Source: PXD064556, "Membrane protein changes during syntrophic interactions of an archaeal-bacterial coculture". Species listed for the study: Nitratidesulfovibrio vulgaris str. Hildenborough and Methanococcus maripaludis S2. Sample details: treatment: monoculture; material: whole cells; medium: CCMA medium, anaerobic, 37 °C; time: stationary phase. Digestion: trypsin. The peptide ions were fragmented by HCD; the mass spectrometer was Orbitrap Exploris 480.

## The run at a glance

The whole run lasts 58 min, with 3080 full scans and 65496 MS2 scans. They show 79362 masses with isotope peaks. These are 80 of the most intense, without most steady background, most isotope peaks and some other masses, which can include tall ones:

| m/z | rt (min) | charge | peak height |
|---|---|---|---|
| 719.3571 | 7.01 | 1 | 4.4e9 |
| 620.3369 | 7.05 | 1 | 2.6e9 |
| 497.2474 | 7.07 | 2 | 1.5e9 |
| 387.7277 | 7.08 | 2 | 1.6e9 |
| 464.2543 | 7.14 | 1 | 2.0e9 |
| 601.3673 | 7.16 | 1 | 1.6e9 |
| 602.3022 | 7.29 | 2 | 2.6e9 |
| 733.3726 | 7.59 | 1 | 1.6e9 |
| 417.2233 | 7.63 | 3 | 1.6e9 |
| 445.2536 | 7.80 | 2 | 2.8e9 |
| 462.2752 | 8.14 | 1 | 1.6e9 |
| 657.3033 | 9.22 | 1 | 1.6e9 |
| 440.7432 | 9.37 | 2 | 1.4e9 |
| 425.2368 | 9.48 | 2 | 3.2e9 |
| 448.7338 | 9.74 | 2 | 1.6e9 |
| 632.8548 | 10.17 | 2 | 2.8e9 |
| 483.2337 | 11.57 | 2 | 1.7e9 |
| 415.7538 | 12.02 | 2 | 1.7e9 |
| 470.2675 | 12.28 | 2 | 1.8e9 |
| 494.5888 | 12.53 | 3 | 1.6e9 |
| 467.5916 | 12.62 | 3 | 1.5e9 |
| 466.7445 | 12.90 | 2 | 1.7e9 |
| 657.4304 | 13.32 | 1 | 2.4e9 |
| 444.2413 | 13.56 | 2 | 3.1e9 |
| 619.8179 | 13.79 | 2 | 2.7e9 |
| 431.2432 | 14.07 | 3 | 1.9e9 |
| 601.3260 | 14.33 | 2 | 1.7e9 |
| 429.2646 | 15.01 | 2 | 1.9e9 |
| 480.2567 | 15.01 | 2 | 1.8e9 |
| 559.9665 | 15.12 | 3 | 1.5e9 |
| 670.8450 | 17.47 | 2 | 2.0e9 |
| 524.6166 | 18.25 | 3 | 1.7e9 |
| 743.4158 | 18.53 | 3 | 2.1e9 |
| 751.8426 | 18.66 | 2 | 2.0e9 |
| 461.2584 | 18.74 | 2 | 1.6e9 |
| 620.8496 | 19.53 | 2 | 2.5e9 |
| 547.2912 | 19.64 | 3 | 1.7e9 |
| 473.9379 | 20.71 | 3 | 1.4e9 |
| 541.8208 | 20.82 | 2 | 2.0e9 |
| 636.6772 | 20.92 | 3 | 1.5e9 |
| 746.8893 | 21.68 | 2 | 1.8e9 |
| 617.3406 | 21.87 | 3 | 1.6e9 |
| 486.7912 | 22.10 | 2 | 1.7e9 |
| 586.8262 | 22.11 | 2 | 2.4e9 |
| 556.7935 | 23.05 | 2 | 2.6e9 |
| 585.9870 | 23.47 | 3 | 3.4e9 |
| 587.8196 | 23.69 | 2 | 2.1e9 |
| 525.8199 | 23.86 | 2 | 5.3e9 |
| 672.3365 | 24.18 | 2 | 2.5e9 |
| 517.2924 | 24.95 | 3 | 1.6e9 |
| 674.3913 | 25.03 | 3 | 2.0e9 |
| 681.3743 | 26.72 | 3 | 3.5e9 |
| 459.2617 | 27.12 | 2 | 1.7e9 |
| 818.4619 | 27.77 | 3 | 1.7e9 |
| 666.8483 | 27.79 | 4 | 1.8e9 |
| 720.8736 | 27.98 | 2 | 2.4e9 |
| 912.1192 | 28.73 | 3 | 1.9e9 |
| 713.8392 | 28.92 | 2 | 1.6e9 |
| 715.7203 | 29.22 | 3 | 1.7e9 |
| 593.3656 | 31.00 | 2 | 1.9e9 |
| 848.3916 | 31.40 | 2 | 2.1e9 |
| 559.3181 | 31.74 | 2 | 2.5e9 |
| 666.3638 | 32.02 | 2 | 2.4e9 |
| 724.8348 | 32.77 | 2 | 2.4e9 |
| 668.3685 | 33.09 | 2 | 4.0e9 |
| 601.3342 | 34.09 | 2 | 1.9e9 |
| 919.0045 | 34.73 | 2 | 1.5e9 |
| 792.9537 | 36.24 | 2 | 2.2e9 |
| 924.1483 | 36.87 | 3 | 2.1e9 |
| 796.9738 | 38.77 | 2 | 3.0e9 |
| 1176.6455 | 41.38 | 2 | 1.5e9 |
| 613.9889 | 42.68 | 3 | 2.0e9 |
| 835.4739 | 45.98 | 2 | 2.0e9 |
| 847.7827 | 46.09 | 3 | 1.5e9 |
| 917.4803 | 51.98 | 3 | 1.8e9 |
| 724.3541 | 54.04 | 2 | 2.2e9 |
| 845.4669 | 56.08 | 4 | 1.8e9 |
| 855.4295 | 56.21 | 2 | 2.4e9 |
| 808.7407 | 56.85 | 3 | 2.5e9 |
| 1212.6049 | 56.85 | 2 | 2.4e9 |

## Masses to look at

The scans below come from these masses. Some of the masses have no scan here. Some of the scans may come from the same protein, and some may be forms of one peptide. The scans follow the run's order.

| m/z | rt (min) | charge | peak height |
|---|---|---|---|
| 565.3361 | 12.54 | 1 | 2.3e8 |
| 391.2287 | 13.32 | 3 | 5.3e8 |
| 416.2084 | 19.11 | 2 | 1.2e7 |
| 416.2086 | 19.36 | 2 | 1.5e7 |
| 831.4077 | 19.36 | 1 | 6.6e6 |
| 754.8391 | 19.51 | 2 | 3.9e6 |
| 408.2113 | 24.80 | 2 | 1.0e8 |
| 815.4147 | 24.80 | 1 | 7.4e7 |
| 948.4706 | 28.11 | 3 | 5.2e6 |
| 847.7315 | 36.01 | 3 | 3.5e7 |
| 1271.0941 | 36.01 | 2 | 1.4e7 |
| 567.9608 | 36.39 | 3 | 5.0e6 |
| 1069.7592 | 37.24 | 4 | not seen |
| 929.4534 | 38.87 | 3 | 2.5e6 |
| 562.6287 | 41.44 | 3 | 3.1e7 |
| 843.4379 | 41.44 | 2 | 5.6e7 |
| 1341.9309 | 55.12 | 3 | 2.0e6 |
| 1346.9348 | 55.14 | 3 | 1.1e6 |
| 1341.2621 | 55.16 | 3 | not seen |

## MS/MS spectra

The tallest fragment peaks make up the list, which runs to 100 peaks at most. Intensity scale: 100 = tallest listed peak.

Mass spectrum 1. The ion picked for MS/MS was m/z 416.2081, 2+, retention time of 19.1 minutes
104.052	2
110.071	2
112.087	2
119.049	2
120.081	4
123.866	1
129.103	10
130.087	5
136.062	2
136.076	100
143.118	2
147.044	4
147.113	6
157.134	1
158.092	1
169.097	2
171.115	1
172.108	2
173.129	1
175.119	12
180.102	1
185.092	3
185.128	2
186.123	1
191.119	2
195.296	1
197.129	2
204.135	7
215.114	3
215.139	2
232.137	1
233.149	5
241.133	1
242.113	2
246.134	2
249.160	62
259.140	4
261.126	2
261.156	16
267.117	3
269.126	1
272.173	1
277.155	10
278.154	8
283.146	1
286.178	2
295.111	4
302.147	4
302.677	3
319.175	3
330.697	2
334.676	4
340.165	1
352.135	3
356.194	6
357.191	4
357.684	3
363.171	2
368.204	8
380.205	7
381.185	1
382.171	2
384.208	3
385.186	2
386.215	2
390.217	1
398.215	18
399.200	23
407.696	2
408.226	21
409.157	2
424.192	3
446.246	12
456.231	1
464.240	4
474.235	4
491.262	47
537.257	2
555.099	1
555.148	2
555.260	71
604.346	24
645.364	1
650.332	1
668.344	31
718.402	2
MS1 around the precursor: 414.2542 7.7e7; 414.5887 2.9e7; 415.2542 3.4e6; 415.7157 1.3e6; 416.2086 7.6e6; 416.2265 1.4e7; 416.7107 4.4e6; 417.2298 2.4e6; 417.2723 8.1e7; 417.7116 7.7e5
Labelled peaks:
136.08 imm Y
555.26 y5
249.16 a2
491.26 y5-CH4SO
668.34 y6
604.35 y6-CH4SO
408.23 y4
261.16 y3
129.10 y1-H2O
277.16 b2
204.14 y2
147.11 y1
130.09 y1-NH3
334.68 y6^2
295.11 int M(ox)F
120.08 imm F
267.12 int M(ox)F-CO
352.14 int M(ox)FG
302.68 y6-CH4SO^2
384.21 parent-CH4SO^2
424.19 b3
409.16 int M(ox)FGG
104.05 imm M
261.13 int IM(ox)
407.70 parent-NH3^2
186.12 y2-H2O
390.22 y4-H2O
Leading candidate: YIM(ox)FGGK - 0.99

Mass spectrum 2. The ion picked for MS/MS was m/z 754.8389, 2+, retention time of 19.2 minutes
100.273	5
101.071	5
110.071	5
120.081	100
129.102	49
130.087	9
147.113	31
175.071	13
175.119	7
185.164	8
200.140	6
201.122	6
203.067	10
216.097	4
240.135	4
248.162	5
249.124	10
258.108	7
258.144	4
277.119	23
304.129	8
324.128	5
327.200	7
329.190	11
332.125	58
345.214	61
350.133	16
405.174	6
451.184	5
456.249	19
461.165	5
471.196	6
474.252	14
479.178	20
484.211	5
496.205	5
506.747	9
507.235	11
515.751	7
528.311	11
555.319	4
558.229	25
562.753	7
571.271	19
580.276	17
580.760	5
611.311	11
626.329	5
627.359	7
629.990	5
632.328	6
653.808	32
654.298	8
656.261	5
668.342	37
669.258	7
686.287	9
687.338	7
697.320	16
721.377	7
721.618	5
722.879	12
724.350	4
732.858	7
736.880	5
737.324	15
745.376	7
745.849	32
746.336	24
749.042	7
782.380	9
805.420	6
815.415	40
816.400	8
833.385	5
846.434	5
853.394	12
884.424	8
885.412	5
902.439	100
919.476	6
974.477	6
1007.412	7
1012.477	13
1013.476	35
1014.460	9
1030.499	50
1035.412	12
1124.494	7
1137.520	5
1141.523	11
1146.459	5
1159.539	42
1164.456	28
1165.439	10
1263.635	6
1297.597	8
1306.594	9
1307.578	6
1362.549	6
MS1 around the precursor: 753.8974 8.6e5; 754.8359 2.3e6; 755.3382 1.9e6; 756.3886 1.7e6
Labelled peaks:
120.08 imm F
902.44 y8
345.21 y3
332.13 b3-H2O
1030.50 y9
129.10 y1-H2O
1159.54 y10
815.42 y7
668.34 y6
1013.48 y9-NH3
653.81 y11^2
147.11 y1
1164.46 b10
746.34 parent-NH3^2
277.12 int FE
479.18 b4
571.27 y10-H2O^2
456.25 y4-H2O
580.28 y10^2
350.13 b3
697.32 y12^2
474.25 y4
175.07 a2
1012.48 y9-H2O
1035.41 b9
507.24 y9-NH3^2
1141.52 y10-H2O
611.31 y5
203.07 b2
249.12 int FE-CO
1306.59 y11
506.75 y9-H2O^2
130.09 y1-NH3
884.42 y8-H2O
327.20 y3-H2O
258.11 int EQ
515.75 y9^2
471.20 int FGHE
1362.55 b12
405.17 int FEQ
451.18 a4
1146.46 b10-H2O
101.07 imm Q
324.13 int GHE
885.41 y8-NH3
248.16 y2
461.17 b4-H2O
110.07 imm H
216.10 int QS
Leading candidate: DSFEQSFGHEPTK - 0.99

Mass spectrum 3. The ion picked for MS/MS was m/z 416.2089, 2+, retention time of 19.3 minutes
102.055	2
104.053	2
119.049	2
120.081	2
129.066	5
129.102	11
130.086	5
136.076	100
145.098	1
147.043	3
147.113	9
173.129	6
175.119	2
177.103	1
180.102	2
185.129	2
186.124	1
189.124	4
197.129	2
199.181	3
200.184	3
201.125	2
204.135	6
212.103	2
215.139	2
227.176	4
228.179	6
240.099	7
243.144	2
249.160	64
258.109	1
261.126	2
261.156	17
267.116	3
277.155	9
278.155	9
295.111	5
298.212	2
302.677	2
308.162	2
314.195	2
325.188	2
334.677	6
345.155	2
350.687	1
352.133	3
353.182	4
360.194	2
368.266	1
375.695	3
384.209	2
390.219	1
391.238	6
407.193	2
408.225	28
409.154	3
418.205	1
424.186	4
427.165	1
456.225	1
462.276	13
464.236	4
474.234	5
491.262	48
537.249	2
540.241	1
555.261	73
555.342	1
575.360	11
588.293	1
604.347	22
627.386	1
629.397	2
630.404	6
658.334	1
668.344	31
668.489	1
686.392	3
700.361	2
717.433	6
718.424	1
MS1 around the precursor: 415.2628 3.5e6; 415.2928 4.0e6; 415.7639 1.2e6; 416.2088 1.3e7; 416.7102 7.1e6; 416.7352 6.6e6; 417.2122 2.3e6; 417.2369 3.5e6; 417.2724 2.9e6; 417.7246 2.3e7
The same precursor as scan 1 and at about the same time. Recurring here: that scan's b3, y1, y2, y3, y4, y5, y6 and y6^2.
Labelled peaks:
136.08 imm Y
555.26 y5
249.16 a2
491.26 y5-CH4SO
668.34 y6
408.23 y4
604.35 y6-CH4SO
261.16 y3
129.10 y1-H2O
147.11 y1
277.16 b2
204.14 y2
334.68 y6^2
130.09 y1-NH3
295.11 int M(ox)F
424.19 b3
267.12 int M(ox)F-CO
352.13 int M(ox)FG
409.15 int M(ox)FGG
120.08 imm F
302.68 y6-CH4SO^2
384.21 parent-CH4SO^2
261.13 int IM(ox)
243.14 y3-H2O
104.05 imm M
360.19 b3-CH4SO
186.12 y2-H2O
Leading candidate: YIM(ox)FGGK - 0.99

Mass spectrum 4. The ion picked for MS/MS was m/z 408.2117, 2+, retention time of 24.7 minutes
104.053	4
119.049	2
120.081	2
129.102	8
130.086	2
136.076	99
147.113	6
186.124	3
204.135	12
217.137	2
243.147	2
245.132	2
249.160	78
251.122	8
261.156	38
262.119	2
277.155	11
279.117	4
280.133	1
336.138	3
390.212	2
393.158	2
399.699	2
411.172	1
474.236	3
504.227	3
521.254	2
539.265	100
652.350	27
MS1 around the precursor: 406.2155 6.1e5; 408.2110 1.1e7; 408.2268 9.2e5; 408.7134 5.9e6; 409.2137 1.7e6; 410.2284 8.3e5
Compared with scan 1, the neutral mass is about 15.99 Da lighter. Shared peaks include scan 1's b2, y1, y2 and y3. Shifted by that mass: that scan's y5 to 539.27, y6 to 652.35.
Labelled peaks:
539.27 y5
136.08 imm Y
249.16 a2
261.16 y3
652.35 y6
204.14 y2
277.16 b2
251.12 int MF-CO
129.10 y1-H2O
147.11 y1
104.05 imm M
279.12 int MF
186.12 y2-H2O
336.14 int MFG
393.16 int MFGG
217.14 int IM-CO
120.08 imm F
130.09 y1-NH3
399.70 parent-NH3^2
243.15 y3-H2O
390.21 y4-H2O
245.13 int IM
262.12 int FGG
Leading candidate: YIMFGGK - 0.99

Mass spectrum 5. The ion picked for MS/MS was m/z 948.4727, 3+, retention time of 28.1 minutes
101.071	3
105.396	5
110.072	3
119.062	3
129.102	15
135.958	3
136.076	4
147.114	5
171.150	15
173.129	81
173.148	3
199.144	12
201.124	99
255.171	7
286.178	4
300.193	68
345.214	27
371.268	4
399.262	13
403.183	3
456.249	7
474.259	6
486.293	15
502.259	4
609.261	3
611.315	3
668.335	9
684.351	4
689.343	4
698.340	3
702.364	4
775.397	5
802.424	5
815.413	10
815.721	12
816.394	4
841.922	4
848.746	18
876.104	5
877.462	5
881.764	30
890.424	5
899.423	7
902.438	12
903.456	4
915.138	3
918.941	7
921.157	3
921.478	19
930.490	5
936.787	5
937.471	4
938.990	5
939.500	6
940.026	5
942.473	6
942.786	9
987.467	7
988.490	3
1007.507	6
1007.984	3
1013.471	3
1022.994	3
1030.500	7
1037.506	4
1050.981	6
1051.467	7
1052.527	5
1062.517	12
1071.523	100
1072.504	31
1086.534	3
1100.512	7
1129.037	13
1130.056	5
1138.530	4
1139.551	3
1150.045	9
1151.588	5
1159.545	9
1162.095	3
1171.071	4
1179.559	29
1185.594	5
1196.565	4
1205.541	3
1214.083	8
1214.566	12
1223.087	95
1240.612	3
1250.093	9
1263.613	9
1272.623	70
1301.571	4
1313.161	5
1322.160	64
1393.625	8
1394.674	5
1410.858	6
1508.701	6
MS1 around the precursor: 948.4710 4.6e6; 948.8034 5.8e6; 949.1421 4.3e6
Compared with scan 2, the neutral mass is about 1334.73 Da heavier. Recurring here: that scan's y3, y4, y5, y6, y7, y8, y9 and y10.
Labelled peaks:
1071.52 y19^2
201.12 b2
1223.09 y22^2
173.13 a2
1272.62 y23^2
300.19 b3
1322.16 y24^2
881.76 y24^3
1179.56 y21^2
345.21 y3
848.75 y23^3
129.10 y1-H2O
171.15 int VV-CO
486.29 b5
1129.04 y20^2
399.26 b4
1214.57 y22-NH3^2
199.14 int VV
902.44 y8
1062.52 y19-H2O^2
815.41 y7
1159.55 y10
942.79 parent-NH3^3
668.34 y6
1263.61 y23-H2O^2
1250.09 b23^2
1393.63 y12
1214.08 y22-H2O^2
918.94 y16^2
987.47 y17^2
1030.50 y9
456.25 y4-H2O
942.47 parent-H2O^3
1007.51 b10
474.26 y4
147.11 y1
1185.59 b22^2
684.35 b7-H2O
286.18 int VVS
702.36 b7
371.27 a4
611.32 y5
403.18 int VSTD
1013.47 y9-NH3
110.07 imm H
1022.99 y18^2
101.07 imm Q
Leading candidate: TVVVSTDPAHSLKDSFEQSFGHEPTK - 0.99

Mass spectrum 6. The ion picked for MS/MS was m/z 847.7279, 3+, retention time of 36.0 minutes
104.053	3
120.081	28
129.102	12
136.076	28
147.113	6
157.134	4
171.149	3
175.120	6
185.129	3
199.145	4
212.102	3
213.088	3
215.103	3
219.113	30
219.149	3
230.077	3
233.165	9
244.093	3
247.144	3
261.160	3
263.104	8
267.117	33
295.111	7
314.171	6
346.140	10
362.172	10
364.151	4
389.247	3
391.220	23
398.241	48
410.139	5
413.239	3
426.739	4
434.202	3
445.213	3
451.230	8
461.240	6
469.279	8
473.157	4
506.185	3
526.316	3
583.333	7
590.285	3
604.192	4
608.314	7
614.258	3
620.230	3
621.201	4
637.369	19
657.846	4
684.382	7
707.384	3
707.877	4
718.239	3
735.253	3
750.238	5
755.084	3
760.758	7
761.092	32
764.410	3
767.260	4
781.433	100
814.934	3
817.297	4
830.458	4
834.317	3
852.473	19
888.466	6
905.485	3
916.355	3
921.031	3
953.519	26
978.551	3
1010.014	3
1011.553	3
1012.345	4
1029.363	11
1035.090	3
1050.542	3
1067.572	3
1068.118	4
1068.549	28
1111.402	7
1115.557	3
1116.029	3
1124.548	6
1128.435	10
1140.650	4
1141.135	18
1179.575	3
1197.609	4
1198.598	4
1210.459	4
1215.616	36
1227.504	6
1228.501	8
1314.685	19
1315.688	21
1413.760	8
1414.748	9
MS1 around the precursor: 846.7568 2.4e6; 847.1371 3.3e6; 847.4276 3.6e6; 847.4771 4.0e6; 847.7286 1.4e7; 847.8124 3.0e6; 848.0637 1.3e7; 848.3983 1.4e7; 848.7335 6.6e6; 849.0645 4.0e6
Labelled peaks:
781.43 y7
1215.62 y11
267.12 a2
1068.55 y10
120.08 imm F
136.08 imm Y
953.52 y9
391.22 y7^2
1315.69 y12 M+1
852.47 y8
1314.69 y12
1029.36 b8
346.14 int FDT-H2O
1128.44 b9
362.17 int FDV
1413.76 y13
263.10 int FD
1228.50 b10 M+1
295.11 b2
684.38 y6
1111.40 b9-NH3
583.33 y5
608.31 y11^2
1227.50 b10
314.17 int DVV
461.24 int FDVV
175.12 y1
410.14 b3
750.24 b6-NH3
364.15 int FDT
657.85 y12^2
1198.60 y11-NH3
1012.35 b8-NH3
1197.61 y11-H2O
426.74 y8^2
199.15 int VV
621.20 b5-NH3
1050.54 y10-H2O
104.05 imm M
764.41 y7-NH3
707.38 y13^2
526.32 y4
247.14 int VF
171.15 int VV-CO
389.25 y3
219.15 int VF-CO
413.24 int DVVV
244.09 int NE
215.10 int DV
230.08 int DN
Leading candidate: YMDNNEFDVVVFDTAPTGHTLR - 0.99

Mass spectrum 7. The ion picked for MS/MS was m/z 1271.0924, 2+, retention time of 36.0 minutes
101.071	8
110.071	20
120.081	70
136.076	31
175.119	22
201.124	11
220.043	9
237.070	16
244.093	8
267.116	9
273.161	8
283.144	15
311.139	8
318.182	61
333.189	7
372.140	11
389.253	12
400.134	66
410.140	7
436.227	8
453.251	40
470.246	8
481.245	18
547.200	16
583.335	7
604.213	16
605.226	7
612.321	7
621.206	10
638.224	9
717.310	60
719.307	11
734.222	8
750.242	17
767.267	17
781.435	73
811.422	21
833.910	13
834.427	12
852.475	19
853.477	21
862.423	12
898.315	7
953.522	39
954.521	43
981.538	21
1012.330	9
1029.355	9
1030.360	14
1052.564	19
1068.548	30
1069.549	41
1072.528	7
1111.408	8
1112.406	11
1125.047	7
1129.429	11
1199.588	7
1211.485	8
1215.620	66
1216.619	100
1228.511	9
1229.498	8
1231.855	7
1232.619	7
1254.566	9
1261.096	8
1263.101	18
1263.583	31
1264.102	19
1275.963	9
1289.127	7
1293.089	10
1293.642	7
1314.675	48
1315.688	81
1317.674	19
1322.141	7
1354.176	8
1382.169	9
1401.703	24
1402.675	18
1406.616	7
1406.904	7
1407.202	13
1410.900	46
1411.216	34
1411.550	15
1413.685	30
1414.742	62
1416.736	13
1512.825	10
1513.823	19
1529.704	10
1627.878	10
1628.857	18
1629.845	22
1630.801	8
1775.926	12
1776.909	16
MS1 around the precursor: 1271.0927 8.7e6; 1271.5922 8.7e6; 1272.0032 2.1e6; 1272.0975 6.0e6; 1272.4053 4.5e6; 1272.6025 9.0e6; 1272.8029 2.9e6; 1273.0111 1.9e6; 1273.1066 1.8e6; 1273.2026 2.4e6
Same neutral mass as scan 6, in a different charge state and at about the same time. The peaks in common include scan 6's y3, y5, y7, y8, y9, y10, y11 and y12.
Labelled peaks:
781.44 y7
120.08 imm F
1215.62 y11
1314.68 y12
954.52 y9 M+1
953.52 y9
136.08 imm Y
1068.55 y10
175.12 y1
110.07 imm H
852.48 y8
750.24 b6-NH3
767.27 b6
389.25 y3
1112.41 b9-NH3 M+1
621.21 b5-NH3
1512.83 y14
638.22 b5
1012.33 b8-NH3
267.12 a2
1111.41 b9-NH3
583.34 y5
410.14 b3
Leading candidate: YMDNNEFDVVVFDTAPTGHTLR - 0.99

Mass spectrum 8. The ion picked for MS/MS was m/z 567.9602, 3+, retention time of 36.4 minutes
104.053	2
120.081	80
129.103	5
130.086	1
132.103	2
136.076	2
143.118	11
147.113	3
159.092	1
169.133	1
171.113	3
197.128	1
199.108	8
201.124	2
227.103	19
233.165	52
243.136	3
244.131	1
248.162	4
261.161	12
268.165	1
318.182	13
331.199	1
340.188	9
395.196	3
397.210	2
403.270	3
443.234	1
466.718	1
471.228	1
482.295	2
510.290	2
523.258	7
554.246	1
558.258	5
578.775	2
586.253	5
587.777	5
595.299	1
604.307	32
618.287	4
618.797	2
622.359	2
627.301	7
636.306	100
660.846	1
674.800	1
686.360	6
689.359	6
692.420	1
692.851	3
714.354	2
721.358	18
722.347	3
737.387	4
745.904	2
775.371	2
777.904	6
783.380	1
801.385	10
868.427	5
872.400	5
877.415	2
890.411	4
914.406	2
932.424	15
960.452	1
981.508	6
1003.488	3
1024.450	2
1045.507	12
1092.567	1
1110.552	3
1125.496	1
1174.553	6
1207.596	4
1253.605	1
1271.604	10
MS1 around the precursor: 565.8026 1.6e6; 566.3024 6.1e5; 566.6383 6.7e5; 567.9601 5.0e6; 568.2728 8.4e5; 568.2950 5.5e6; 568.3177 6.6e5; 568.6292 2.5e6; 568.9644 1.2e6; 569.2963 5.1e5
Labelled peaks:
636.31 y10^2
120.08 imm F
233.17 a2
604.31 y10-CH4SO^2
227.10 int PE
721.36 y12^2
932.42 y7
318.18 b3
1045.51 y8
261.16 b2
143.12 int LG-CO
1271.60 y10
801.39 y6
340.19 int LPE
199.11 int PE-CO
523.26 y8^2
627.30 y10-H2O^2
686.36 y5
1174.55 y9
981.51 y8-CH4SO
689.36 y12-CH4SO^2
777.90 y13^2
558.26 y4
129.10 y1-H2O
868.43 y7-CH4SO
587.78 y9^2
586.25 int PELMD
248.16 y2
737.39 y6-CH4SO
692.85 y11^2
147.11 y1
171.11 int LG
395.20 y3
1110.55 y9-CH4SO
243.14 int EL
622.36 y5-CH4SO
136.08 imm Y
104.05 imm M
745.90 y13-CH4SO^2
397.21 int GLPE
714.35 int PELMDK
578.78 y9-H2O^2
914.41 y7-H2O
471.23 int PELM
130.09 y1-NH3
660.85 y11-CH4SO^2
268.17 int GLP
244.13 int DK
466.72 y7^2
1253.61 y10-H2O
331.20 y3-CH4SO
783.38 y6-H2O
Leading candidate: FLGLPELMDKYM(ox)TK - 0.50 or FLGLPEIMDKYM(ox)TK - 0.50
Leucine and isoleucine cannot be told apart here.

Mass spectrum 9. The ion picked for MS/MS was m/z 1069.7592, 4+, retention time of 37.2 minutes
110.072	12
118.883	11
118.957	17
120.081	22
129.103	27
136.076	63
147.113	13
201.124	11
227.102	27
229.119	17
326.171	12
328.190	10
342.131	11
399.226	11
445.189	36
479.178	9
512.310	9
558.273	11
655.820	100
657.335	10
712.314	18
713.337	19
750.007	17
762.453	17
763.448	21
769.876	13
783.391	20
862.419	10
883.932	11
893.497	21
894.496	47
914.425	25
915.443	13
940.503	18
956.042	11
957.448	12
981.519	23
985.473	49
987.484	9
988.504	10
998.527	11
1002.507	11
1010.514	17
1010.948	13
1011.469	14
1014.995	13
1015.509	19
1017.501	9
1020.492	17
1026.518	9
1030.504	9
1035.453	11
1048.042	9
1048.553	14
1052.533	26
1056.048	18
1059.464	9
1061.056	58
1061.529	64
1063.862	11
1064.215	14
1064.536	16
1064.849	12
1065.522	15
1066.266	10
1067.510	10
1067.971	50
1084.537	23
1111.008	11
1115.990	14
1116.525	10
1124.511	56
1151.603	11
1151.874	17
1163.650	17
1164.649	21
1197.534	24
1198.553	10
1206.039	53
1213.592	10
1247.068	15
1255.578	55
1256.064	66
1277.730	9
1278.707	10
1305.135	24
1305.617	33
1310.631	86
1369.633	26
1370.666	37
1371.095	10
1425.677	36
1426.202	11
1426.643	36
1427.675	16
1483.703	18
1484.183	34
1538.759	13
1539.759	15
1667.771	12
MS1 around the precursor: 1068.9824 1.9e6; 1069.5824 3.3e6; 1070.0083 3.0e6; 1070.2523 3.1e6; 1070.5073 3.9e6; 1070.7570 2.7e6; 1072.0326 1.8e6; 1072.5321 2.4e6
Labelled peaks:
655.82 y11^2
1310.63 y11
136.08 imm Y
1124.51 b20^2
1255.58 b22^2
1206.04 b21^2
1067.97 b19^2
985.47 y8
1425.68 y12
129.10 y1-H2O
227.10 int EP
1369.63 b24^2
914.43 y7
1197.53 b21-NH3^2
1084.54 y9
120.08 imm F
783.39 y6
713.34 y12^2
1483.70 b26^2
712.31 b19^3
750.01 b20^3
229.12 int VE
1539.76 y13 M+1
1247.07 b22-NH3^2
1115.99 b20-NH3^2
1538.76 y13
147.11 y1
769.88 y13^2
1015.00 y17^2
1010.95 b18^2
110.07 imm H
1667.77 y14
326.17 int IDP
342.13 int DPE
201.12 int VE-CO
883.93 y15^2
328.19 int VVE
1067.51 y9-NH3
1213.59 y10
1059.46 b19-NH3^2
479.18 b4
Leading candidate: DSFEQSFGHEPTKVNGMENLYVVEIDPEVAMSEYKEK - 0.90

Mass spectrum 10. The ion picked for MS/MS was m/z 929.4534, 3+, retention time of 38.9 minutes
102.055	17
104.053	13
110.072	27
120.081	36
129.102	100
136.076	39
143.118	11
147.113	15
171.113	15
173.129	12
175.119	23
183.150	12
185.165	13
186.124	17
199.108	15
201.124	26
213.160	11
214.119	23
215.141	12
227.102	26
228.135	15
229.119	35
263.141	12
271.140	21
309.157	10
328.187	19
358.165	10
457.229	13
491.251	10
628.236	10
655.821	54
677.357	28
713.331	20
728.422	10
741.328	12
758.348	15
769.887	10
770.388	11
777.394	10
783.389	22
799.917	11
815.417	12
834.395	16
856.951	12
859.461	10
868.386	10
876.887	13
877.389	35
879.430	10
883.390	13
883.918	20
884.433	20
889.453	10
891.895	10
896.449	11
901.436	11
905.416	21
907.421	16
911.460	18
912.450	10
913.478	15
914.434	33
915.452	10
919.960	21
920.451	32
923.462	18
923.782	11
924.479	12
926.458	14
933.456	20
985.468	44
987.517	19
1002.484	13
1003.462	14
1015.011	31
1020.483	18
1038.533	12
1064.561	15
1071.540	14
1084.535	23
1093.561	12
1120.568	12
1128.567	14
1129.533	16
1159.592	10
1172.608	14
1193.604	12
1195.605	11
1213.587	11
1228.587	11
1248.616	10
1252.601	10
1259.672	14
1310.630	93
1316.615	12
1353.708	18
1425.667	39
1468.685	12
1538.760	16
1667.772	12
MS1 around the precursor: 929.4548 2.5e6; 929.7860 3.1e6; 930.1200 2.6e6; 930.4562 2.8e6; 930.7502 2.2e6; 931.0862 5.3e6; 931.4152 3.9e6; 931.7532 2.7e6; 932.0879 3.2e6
Compared with scan 9, this peptide measures about 1489.67 Da lighter. The peaks in common include scan 9's y11^2, y12, y12^2, y13, y13^2, y14, y15^2 and y17^2.
Labelled peaks:
129.10 y1-H2O
1310.63 y11
655.82 y11^2
985.47 y8
1425.67 y12
136.08 imm Y
914.43 y7
1015.01 y17^2
214.12 b2
1084.54 y9
783.39 y6
271.14 b3
933.46 y16^2
883.92 y15^2
713.33 y12^2
328.19 int VVE
1020.48 b9
186.12 a2
102.06 imm E
834.40 y14^2
1538.76 y13
147.11 y1
758.35 b7
1128.57 y19^2
1003.46 b9-NH3
1071.54 y18^2
104.05 imm M
457.23 int VEID
1002.48 b9-H2O
1667.77 y14
741.33 b7-NH3
923.78 parent-NH3^3
770.39 y13^2 M+1
1213.59 y10
1248.62 b11
628.24 b6-NH3
769.89 y13^2
491.25 int YVVE
Leading candidate: VNGMENLYVVEIDPEVAMSEYKEK - 0.99

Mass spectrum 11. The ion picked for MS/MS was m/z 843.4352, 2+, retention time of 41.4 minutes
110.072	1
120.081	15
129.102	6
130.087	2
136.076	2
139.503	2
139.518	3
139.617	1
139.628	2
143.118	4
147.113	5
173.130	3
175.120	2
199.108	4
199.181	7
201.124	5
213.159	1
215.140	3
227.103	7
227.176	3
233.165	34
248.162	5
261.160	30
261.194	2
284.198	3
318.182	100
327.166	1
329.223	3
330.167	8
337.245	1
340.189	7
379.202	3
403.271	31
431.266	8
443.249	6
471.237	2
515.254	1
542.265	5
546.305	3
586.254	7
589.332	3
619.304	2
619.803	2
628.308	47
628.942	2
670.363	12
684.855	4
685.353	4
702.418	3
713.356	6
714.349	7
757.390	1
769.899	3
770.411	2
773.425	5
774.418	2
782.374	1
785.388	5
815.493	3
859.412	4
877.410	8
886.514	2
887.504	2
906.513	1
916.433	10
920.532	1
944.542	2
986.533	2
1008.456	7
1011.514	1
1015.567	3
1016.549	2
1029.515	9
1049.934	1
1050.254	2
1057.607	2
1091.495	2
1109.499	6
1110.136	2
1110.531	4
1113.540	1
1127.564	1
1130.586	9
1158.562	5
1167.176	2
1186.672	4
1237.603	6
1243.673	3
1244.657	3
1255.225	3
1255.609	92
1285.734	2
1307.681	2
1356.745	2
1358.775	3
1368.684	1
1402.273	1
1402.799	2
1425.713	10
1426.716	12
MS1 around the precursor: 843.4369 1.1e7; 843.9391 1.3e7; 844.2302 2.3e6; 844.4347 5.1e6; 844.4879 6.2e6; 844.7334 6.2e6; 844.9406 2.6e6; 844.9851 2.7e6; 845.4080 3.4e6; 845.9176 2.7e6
Labelled peaks:
318.18 b3
1255.61 y10
628.31 y10^2
233.17 a2
403.27 a4
261.16 b2
120.08 imm F
670.36 y5
1426.72 y12 M+1
1425.71 y12
916.43 y7
1029.52 y8
431.27 b4
227.10 int PE
714.35 int PELMDK
340.19 int LPE
586.25 int PELMD
713.36 y12^2
129.10 y1-H2O
1237.60 y10-H2O
1158.56 y9
542.27 y4
785.39 y6
248.16 y2
147.11 y1
685.35 y11^2 M+1
684.86 y11^2
199.11 int PE-CO
379.20 y3
769.90 y13^2
284.20 int LGL
619.80 y10-NH3^2
619.30 y10-H2O^2
130.09 y1-NH3
1307.68 b11
136.08 imm Y
1368.68 y11
515.25 y8^2
1011.51 y8-H2O
Leading candidate: FLGLPELMDKYMTK - 0.50 or FLGLPEIMDKYMTK - 0.50
Leucine and isoleucine cannot be told apart here.
Probable co-eluting peptide: SLELIDELNINGTVR (2+), giving y1 175.12, b2 201.12, b3 330.17, b4 443.25, y7 773.43, y8 886.51, y10 1130.59, y11 1243.67, y12 1356.75

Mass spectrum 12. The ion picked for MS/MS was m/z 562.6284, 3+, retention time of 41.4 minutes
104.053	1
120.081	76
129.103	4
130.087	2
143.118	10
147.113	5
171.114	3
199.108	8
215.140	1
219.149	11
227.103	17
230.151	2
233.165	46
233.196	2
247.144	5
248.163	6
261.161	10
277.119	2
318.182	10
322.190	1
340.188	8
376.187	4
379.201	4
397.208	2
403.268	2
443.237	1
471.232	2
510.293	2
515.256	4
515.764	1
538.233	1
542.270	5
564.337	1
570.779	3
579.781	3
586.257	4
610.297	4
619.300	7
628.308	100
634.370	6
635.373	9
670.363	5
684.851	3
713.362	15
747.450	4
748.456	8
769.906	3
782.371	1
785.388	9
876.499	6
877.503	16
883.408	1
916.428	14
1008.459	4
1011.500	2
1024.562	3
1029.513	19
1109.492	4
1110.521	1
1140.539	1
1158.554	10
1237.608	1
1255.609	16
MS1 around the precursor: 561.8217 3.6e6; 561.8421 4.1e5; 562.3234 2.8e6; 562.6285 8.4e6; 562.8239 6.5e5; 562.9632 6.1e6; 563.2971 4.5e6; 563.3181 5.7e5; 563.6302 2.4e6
Labelled peaks:
628.31 y10^2
120.08 imm F
233.17 a2
1029.51 y8
227.10 int PE
1255.61 y10
713.36 y12^2
916.43 y7
318.18 b3
261.16 b2
143.12 int LG-CO
1158.55 y9
785.39 y6
340.19 int LPE
199.11 int PE-CO
619.30 y10-H2O^2
248.16 y2
670.36 y5
542.27 y4
147.11 y1
129.10 y1-H2O
586.26 int PELMD
379.20 y3
515.26 y8^2
769.91 y13^2
579.78 y9^2
570.78 y9-H2O^2
171.11 int LG
684.85 y11^2
130.09 y1-NH3
397.21 int GLPE
1011.50 y8-H2O
471.23 int PELM
230.15 y2-H2O
104.05 imm M
538.23 int MDKY
1237.61 y10-H2O
1140.54 y9-H2O
Leading candidate: FLGLPELMDKYMTK - 0.50 or FLGLPEIMDKYMTK - 0.50
Leucine and isoleucine cannot be told apart here.
Probable co-eluting peptide: VFEIAQIFR (2+), giving b2 247.14, y2 322.19, b3 376.19, y5 634.37, y6 747.45, y7 876.50

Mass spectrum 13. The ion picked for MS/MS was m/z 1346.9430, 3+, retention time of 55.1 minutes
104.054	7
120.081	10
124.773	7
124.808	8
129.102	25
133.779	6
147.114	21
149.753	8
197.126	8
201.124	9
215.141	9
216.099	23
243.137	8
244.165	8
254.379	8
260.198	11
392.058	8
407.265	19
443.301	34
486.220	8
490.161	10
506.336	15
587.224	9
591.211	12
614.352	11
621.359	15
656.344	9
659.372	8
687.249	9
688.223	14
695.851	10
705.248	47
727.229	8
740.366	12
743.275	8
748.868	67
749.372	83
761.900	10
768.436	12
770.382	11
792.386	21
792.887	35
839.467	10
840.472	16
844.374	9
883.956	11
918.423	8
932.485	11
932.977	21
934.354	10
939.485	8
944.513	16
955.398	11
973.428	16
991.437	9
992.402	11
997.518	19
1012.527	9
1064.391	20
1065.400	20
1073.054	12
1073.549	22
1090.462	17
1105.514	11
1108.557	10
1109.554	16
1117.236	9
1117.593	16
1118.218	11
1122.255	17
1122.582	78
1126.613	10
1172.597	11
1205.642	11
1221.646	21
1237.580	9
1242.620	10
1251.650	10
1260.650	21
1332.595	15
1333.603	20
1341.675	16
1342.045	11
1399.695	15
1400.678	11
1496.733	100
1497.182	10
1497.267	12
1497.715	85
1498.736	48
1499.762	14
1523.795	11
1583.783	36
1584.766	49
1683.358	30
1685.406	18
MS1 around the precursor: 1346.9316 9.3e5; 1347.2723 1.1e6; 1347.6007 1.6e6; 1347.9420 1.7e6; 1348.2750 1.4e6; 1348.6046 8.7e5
Labelled peaks:
1496.73 y14
749.37 y14^2 M+1
748.87 y14^2
705.25 b6
1583.78 y15
792.89 y15^2 M+1
129.10 y1-H2O
216.10 b2
792.39 y15^2
147.11 y1
1065.40 b9 M+1
1064.39 b9
407.27 y3
1109.55 y10-NH3
840.47 y7 M+1
621.36 y5
506.34 y4
1399.70 y13
688.22 b6-NH3
740.37 y14-NH3^2
768.44 y6
591.21 b5
260.20 y2
120.08 imm F
1108.56 y10-H2O
490.16 int MDEN
839.47 y7
687.25 b6-H2O
486.22 int LEDQ
104.05 imm M
Leading candidate: SQMDENPMMGGM(ox)LEDQLEMASLSPGTDESAAFDVFLK as its M+1 isotope - 0.45 or SQMDENPMMGGMLEDQLEM(ox)ASLSPGTDESAAFDVFLK as its M+1 isotope - 0.35 or anything else - 0.20
The peaks do not settle the modification site.

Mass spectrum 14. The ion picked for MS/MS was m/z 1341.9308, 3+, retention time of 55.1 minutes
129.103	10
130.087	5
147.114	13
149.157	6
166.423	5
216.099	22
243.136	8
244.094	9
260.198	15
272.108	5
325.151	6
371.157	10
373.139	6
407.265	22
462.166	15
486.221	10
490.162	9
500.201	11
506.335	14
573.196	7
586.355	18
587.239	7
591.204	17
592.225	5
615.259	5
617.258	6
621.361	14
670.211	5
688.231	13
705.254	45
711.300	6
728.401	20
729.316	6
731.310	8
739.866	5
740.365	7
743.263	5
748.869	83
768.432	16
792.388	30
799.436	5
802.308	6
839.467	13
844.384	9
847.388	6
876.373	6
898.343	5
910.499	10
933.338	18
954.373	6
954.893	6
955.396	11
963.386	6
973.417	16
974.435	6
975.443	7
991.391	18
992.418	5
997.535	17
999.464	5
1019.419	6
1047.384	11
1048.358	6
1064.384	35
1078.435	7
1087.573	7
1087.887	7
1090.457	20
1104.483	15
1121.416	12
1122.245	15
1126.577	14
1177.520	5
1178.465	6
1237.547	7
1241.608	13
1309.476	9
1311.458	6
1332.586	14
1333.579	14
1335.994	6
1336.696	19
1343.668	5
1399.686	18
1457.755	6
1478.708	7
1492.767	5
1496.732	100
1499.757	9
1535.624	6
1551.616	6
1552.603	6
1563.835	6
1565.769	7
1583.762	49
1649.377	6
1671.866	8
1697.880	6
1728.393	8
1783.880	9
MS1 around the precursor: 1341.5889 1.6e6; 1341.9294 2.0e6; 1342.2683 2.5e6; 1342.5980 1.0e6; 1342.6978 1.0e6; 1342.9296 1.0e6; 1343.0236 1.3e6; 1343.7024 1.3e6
Labelled peaks:
1496.73 y14
748.87 y14^2
1583.76 y15
705.25 b6
1064.38 b9
792.39 y15^2
407.27 y3
216.10 b2
933.34 b8
1399.69 y13
591.20 b5
997.54 y9
768.43 y6
260.20 y2
462.17 b4
621.36 y5
1126.58 y10
506.34 y4
839.47 y7
688.23 b6-NH3
147.11 y1
1241.61 y11
1121.42 b10
500.20 int PGTDE
371.16 int PGTD
129.10 y1-H2O
910.50 y8
486.22 int LEDQ
490.16 int MDEN
244.09 int EN
1783.88 y17
1309.48 b12
243.14 int LE
1478.71 y14-H2O
740.37 y14-NH3^2
1565.77 y15-H2O
573.20 b5-H2O
802.31 b7
1551.62 b14
373.14 int EDQ
130.09 y1-NH3
739.87 y14-H2O^2
Leading candidate: SQMDENPMMGGMLEDQLEMASLSPGTDESAAFDVFLK as its M+2 isotope - 0.90

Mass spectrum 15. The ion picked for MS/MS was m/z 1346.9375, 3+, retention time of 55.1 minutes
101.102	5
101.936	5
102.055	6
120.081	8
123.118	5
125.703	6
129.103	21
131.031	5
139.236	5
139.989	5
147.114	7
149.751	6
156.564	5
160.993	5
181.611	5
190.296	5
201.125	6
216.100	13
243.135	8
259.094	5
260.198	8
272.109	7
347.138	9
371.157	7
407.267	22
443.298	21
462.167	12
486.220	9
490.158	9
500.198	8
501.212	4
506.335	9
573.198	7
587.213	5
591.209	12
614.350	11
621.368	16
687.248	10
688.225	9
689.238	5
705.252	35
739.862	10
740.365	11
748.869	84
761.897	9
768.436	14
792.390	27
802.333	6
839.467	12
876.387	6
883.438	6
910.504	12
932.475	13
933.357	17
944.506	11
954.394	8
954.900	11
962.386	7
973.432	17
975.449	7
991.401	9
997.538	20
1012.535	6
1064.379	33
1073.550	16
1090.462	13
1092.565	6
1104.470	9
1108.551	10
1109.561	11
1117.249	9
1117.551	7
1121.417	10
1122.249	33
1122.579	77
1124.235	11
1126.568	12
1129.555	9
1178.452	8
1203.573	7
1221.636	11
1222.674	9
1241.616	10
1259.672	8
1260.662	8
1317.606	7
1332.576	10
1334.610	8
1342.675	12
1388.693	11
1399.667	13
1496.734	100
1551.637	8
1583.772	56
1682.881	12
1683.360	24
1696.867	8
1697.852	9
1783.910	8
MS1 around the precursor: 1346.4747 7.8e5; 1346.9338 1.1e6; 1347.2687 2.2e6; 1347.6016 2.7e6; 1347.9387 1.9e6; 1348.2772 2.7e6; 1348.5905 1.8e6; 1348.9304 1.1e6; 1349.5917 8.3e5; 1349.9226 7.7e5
Labelled peaks:
1496.73 y14
748.87 y14^2
1583.77 y15
705.25 b6
1064.38 b9
792.39 y15^2
407.27 y3
129.10 y1-H2O
997.54 y9
933.36 b8
621.37 y5
768.44 y6
216.10 b2
1399.67 y13
462.17 b4
839.47 y7
910.50 y8
591.21 b5
1126.57 y10
1342.68 y12
740.37 y14-NH3^2
1109.56 y10-NH3
1241.62 y11
687.25 b6-H2O
739.86 y14-H2O^2
1121.42 b10
1108.55 y10-H2O
486.22 int LEDQ
347.14 b3
506.34 y4
688.23 b6-NH3
243.14 int LE
260.20 y2
500.20 int PGTDE
1696.87 y16
1783.91 y17
120.08 imm F
573.20 b5-H2O
371.16 int PGTD
147.11 y1
883.44 y17-H2O^2
201.13 int SL
102.06 imm E
Leading candidate: SQMDENPMMGGM(ox)LEDQLEMASLSPGTDESAAFDVFLK as its M+1 isotope - 0.45 or SQMDENPMMGGMLEDQLEM(ox)ASLSPGTDESAAFDVFLK as its M+1 isotope - 0.40
The peaks do not settle the modification site.

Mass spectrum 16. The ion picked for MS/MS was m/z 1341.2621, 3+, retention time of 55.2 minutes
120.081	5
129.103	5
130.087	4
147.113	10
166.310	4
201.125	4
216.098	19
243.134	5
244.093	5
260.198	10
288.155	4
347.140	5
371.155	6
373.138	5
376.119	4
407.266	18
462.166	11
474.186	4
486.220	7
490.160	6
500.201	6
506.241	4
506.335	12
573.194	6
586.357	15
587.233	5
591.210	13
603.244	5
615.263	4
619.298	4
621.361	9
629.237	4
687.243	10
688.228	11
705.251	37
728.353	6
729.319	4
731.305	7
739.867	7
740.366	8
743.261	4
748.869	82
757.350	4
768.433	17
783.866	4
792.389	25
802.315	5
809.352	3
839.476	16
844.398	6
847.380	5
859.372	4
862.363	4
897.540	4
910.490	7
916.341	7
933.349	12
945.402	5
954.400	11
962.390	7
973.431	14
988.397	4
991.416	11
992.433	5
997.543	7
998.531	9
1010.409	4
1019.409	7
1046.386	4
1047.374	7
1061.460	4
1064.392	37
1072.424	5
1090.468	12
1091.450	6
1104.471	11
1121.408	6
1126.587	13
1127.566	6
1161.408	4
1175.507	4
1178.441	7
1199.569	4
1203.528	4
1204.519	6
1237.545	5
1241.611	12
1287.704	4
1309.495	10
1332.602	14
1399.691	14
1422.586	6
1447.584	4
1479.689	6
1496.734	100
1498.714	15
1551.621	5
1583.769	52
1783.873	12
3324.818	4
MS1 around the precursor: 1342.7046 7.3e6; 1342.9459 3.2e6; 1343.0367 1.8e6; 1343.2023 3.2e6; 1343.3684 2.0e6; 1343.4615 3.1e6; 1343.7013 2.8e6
Labelled peaks:
1496.73 y14
748.87 y14^2
1583.77 y15
1064.39 b9
705.25 b6
792.39 y15^2
216.10 b2
407.27 y3
768.43 y6
839.48 y7
1399.69 y13
591.21 b5
1126.59 y10
1241.61 y11
933.35 b8
506.34 y4
1783.87 y17
688.23 b6-NH3
462.17 b4
147.11 y1
687.24 b6-H2O
260.20 y2
621.36 y5
740.37 y14-NH3^2
997.54 y9
486.22 int LEDQ
1047.37 b9-NH3
739.87 y14-H2O^2
1178.44 b11
490.16 int MDEN
573.19 b5-H2O
1479.69 y28^2
1121.41 b10
500.20 int PGTDE
587.23 int PGTDES
129.10 y1-H2O
244.09 int EN
243.13 int LE
1551.62 b14
347.14 b3
120.08 imm F
373.14 int EDQ
802.32 b7
130.09 y1-NH3
783.87 y15-NH3^2
1046.39 b9-H2O
288.16 int SLS
376.12 int MDE
201.13 int SL
1161.41 b11-NH3
474.19 int NPMM
Leading candidate: SQMDENPMMGGMLEDQLEMASLSPGTDESAAFDVFLK - 0.70 or AQM(ox)DENPMMGGMLEDQLEMASLSPGTDESAAFDVFLK - 0.30
Another sequence also explains some of the peaks.

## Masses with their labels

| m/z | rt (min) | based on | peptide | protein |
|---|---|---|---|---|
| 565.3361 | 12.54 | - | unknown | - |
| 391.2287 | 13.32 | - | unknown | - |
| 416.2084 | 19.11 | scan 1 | YIM(ox)FGGK | arsA |
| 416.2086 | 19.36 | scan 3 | YIM(ox)FGGK | arsA |
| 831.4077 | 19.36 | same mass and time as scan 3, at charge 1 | YIM(ox)FGGK | arsA |
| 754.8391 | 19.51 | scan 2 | DSFEQSFGHEPTK | arsA |
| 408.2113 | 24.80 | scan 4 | YIMFGGK | arsA |
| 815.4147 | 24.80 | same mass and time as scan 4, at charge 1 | YIMFGGK | arsA |
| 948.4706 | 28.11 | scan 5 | TVVVSTDPAHSLKDSFEQSFGHEPTK | arsA |
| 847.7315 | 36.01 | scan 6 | YMDNNEFDVVVFDTAPTGHTLR | arsA |
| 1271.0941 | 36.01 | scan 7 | YMDNNEFDVVVFDTAPTGHTLR | arsA |
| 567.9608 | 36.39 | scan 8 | FLGLPELMDKYM(ox)TK (I or L uncertain) | arsA |
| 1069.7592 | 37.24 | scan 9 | DSFEQSFGHEPTKVNGMENLYVVEIDPEVAMSEYKEK | arsA |
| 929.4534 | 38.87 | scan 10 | VNGMENLYVVEIDPEVAMSEYKEK | arsA |
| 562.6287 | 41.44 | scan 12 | FLGLPELMDKYMTK (I or L uncertain) | arsA |
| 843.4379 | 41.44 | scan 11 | FLGLPELMDKYMTK (I or L uncertain) | arsA |
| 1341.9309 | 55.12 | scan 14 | SQMDENPMMGGMLEDQLEMASLSPGTDESAAFDVFLK as its M+2 isotope | arsA |
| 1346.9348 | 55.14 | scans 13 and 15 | SQMDENPMMGGM(ox)LEDQLEMASLSPGTDESAAFDVFLK as its M+1 isotope (site uncertain) | arsA |
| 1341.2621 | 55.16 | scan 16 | SQMDENPMMGGMLEDQLEMASLSPGTDESAAFDVFLK (uncertain) | arsA, if the peptide is right |

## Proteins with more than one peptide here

- Scans 1, 2, 3, 4, 5, 6, 7, 8, 9, 10, 11, 12, 14 and 15: 8 peptides of Putative arsenical pump-driving ATPase (arsA, Q6M0V5). These scans cover residues 26-32, 55-104 and 107-179 of its 345 residues. Scans 13 and 16 may belong here too.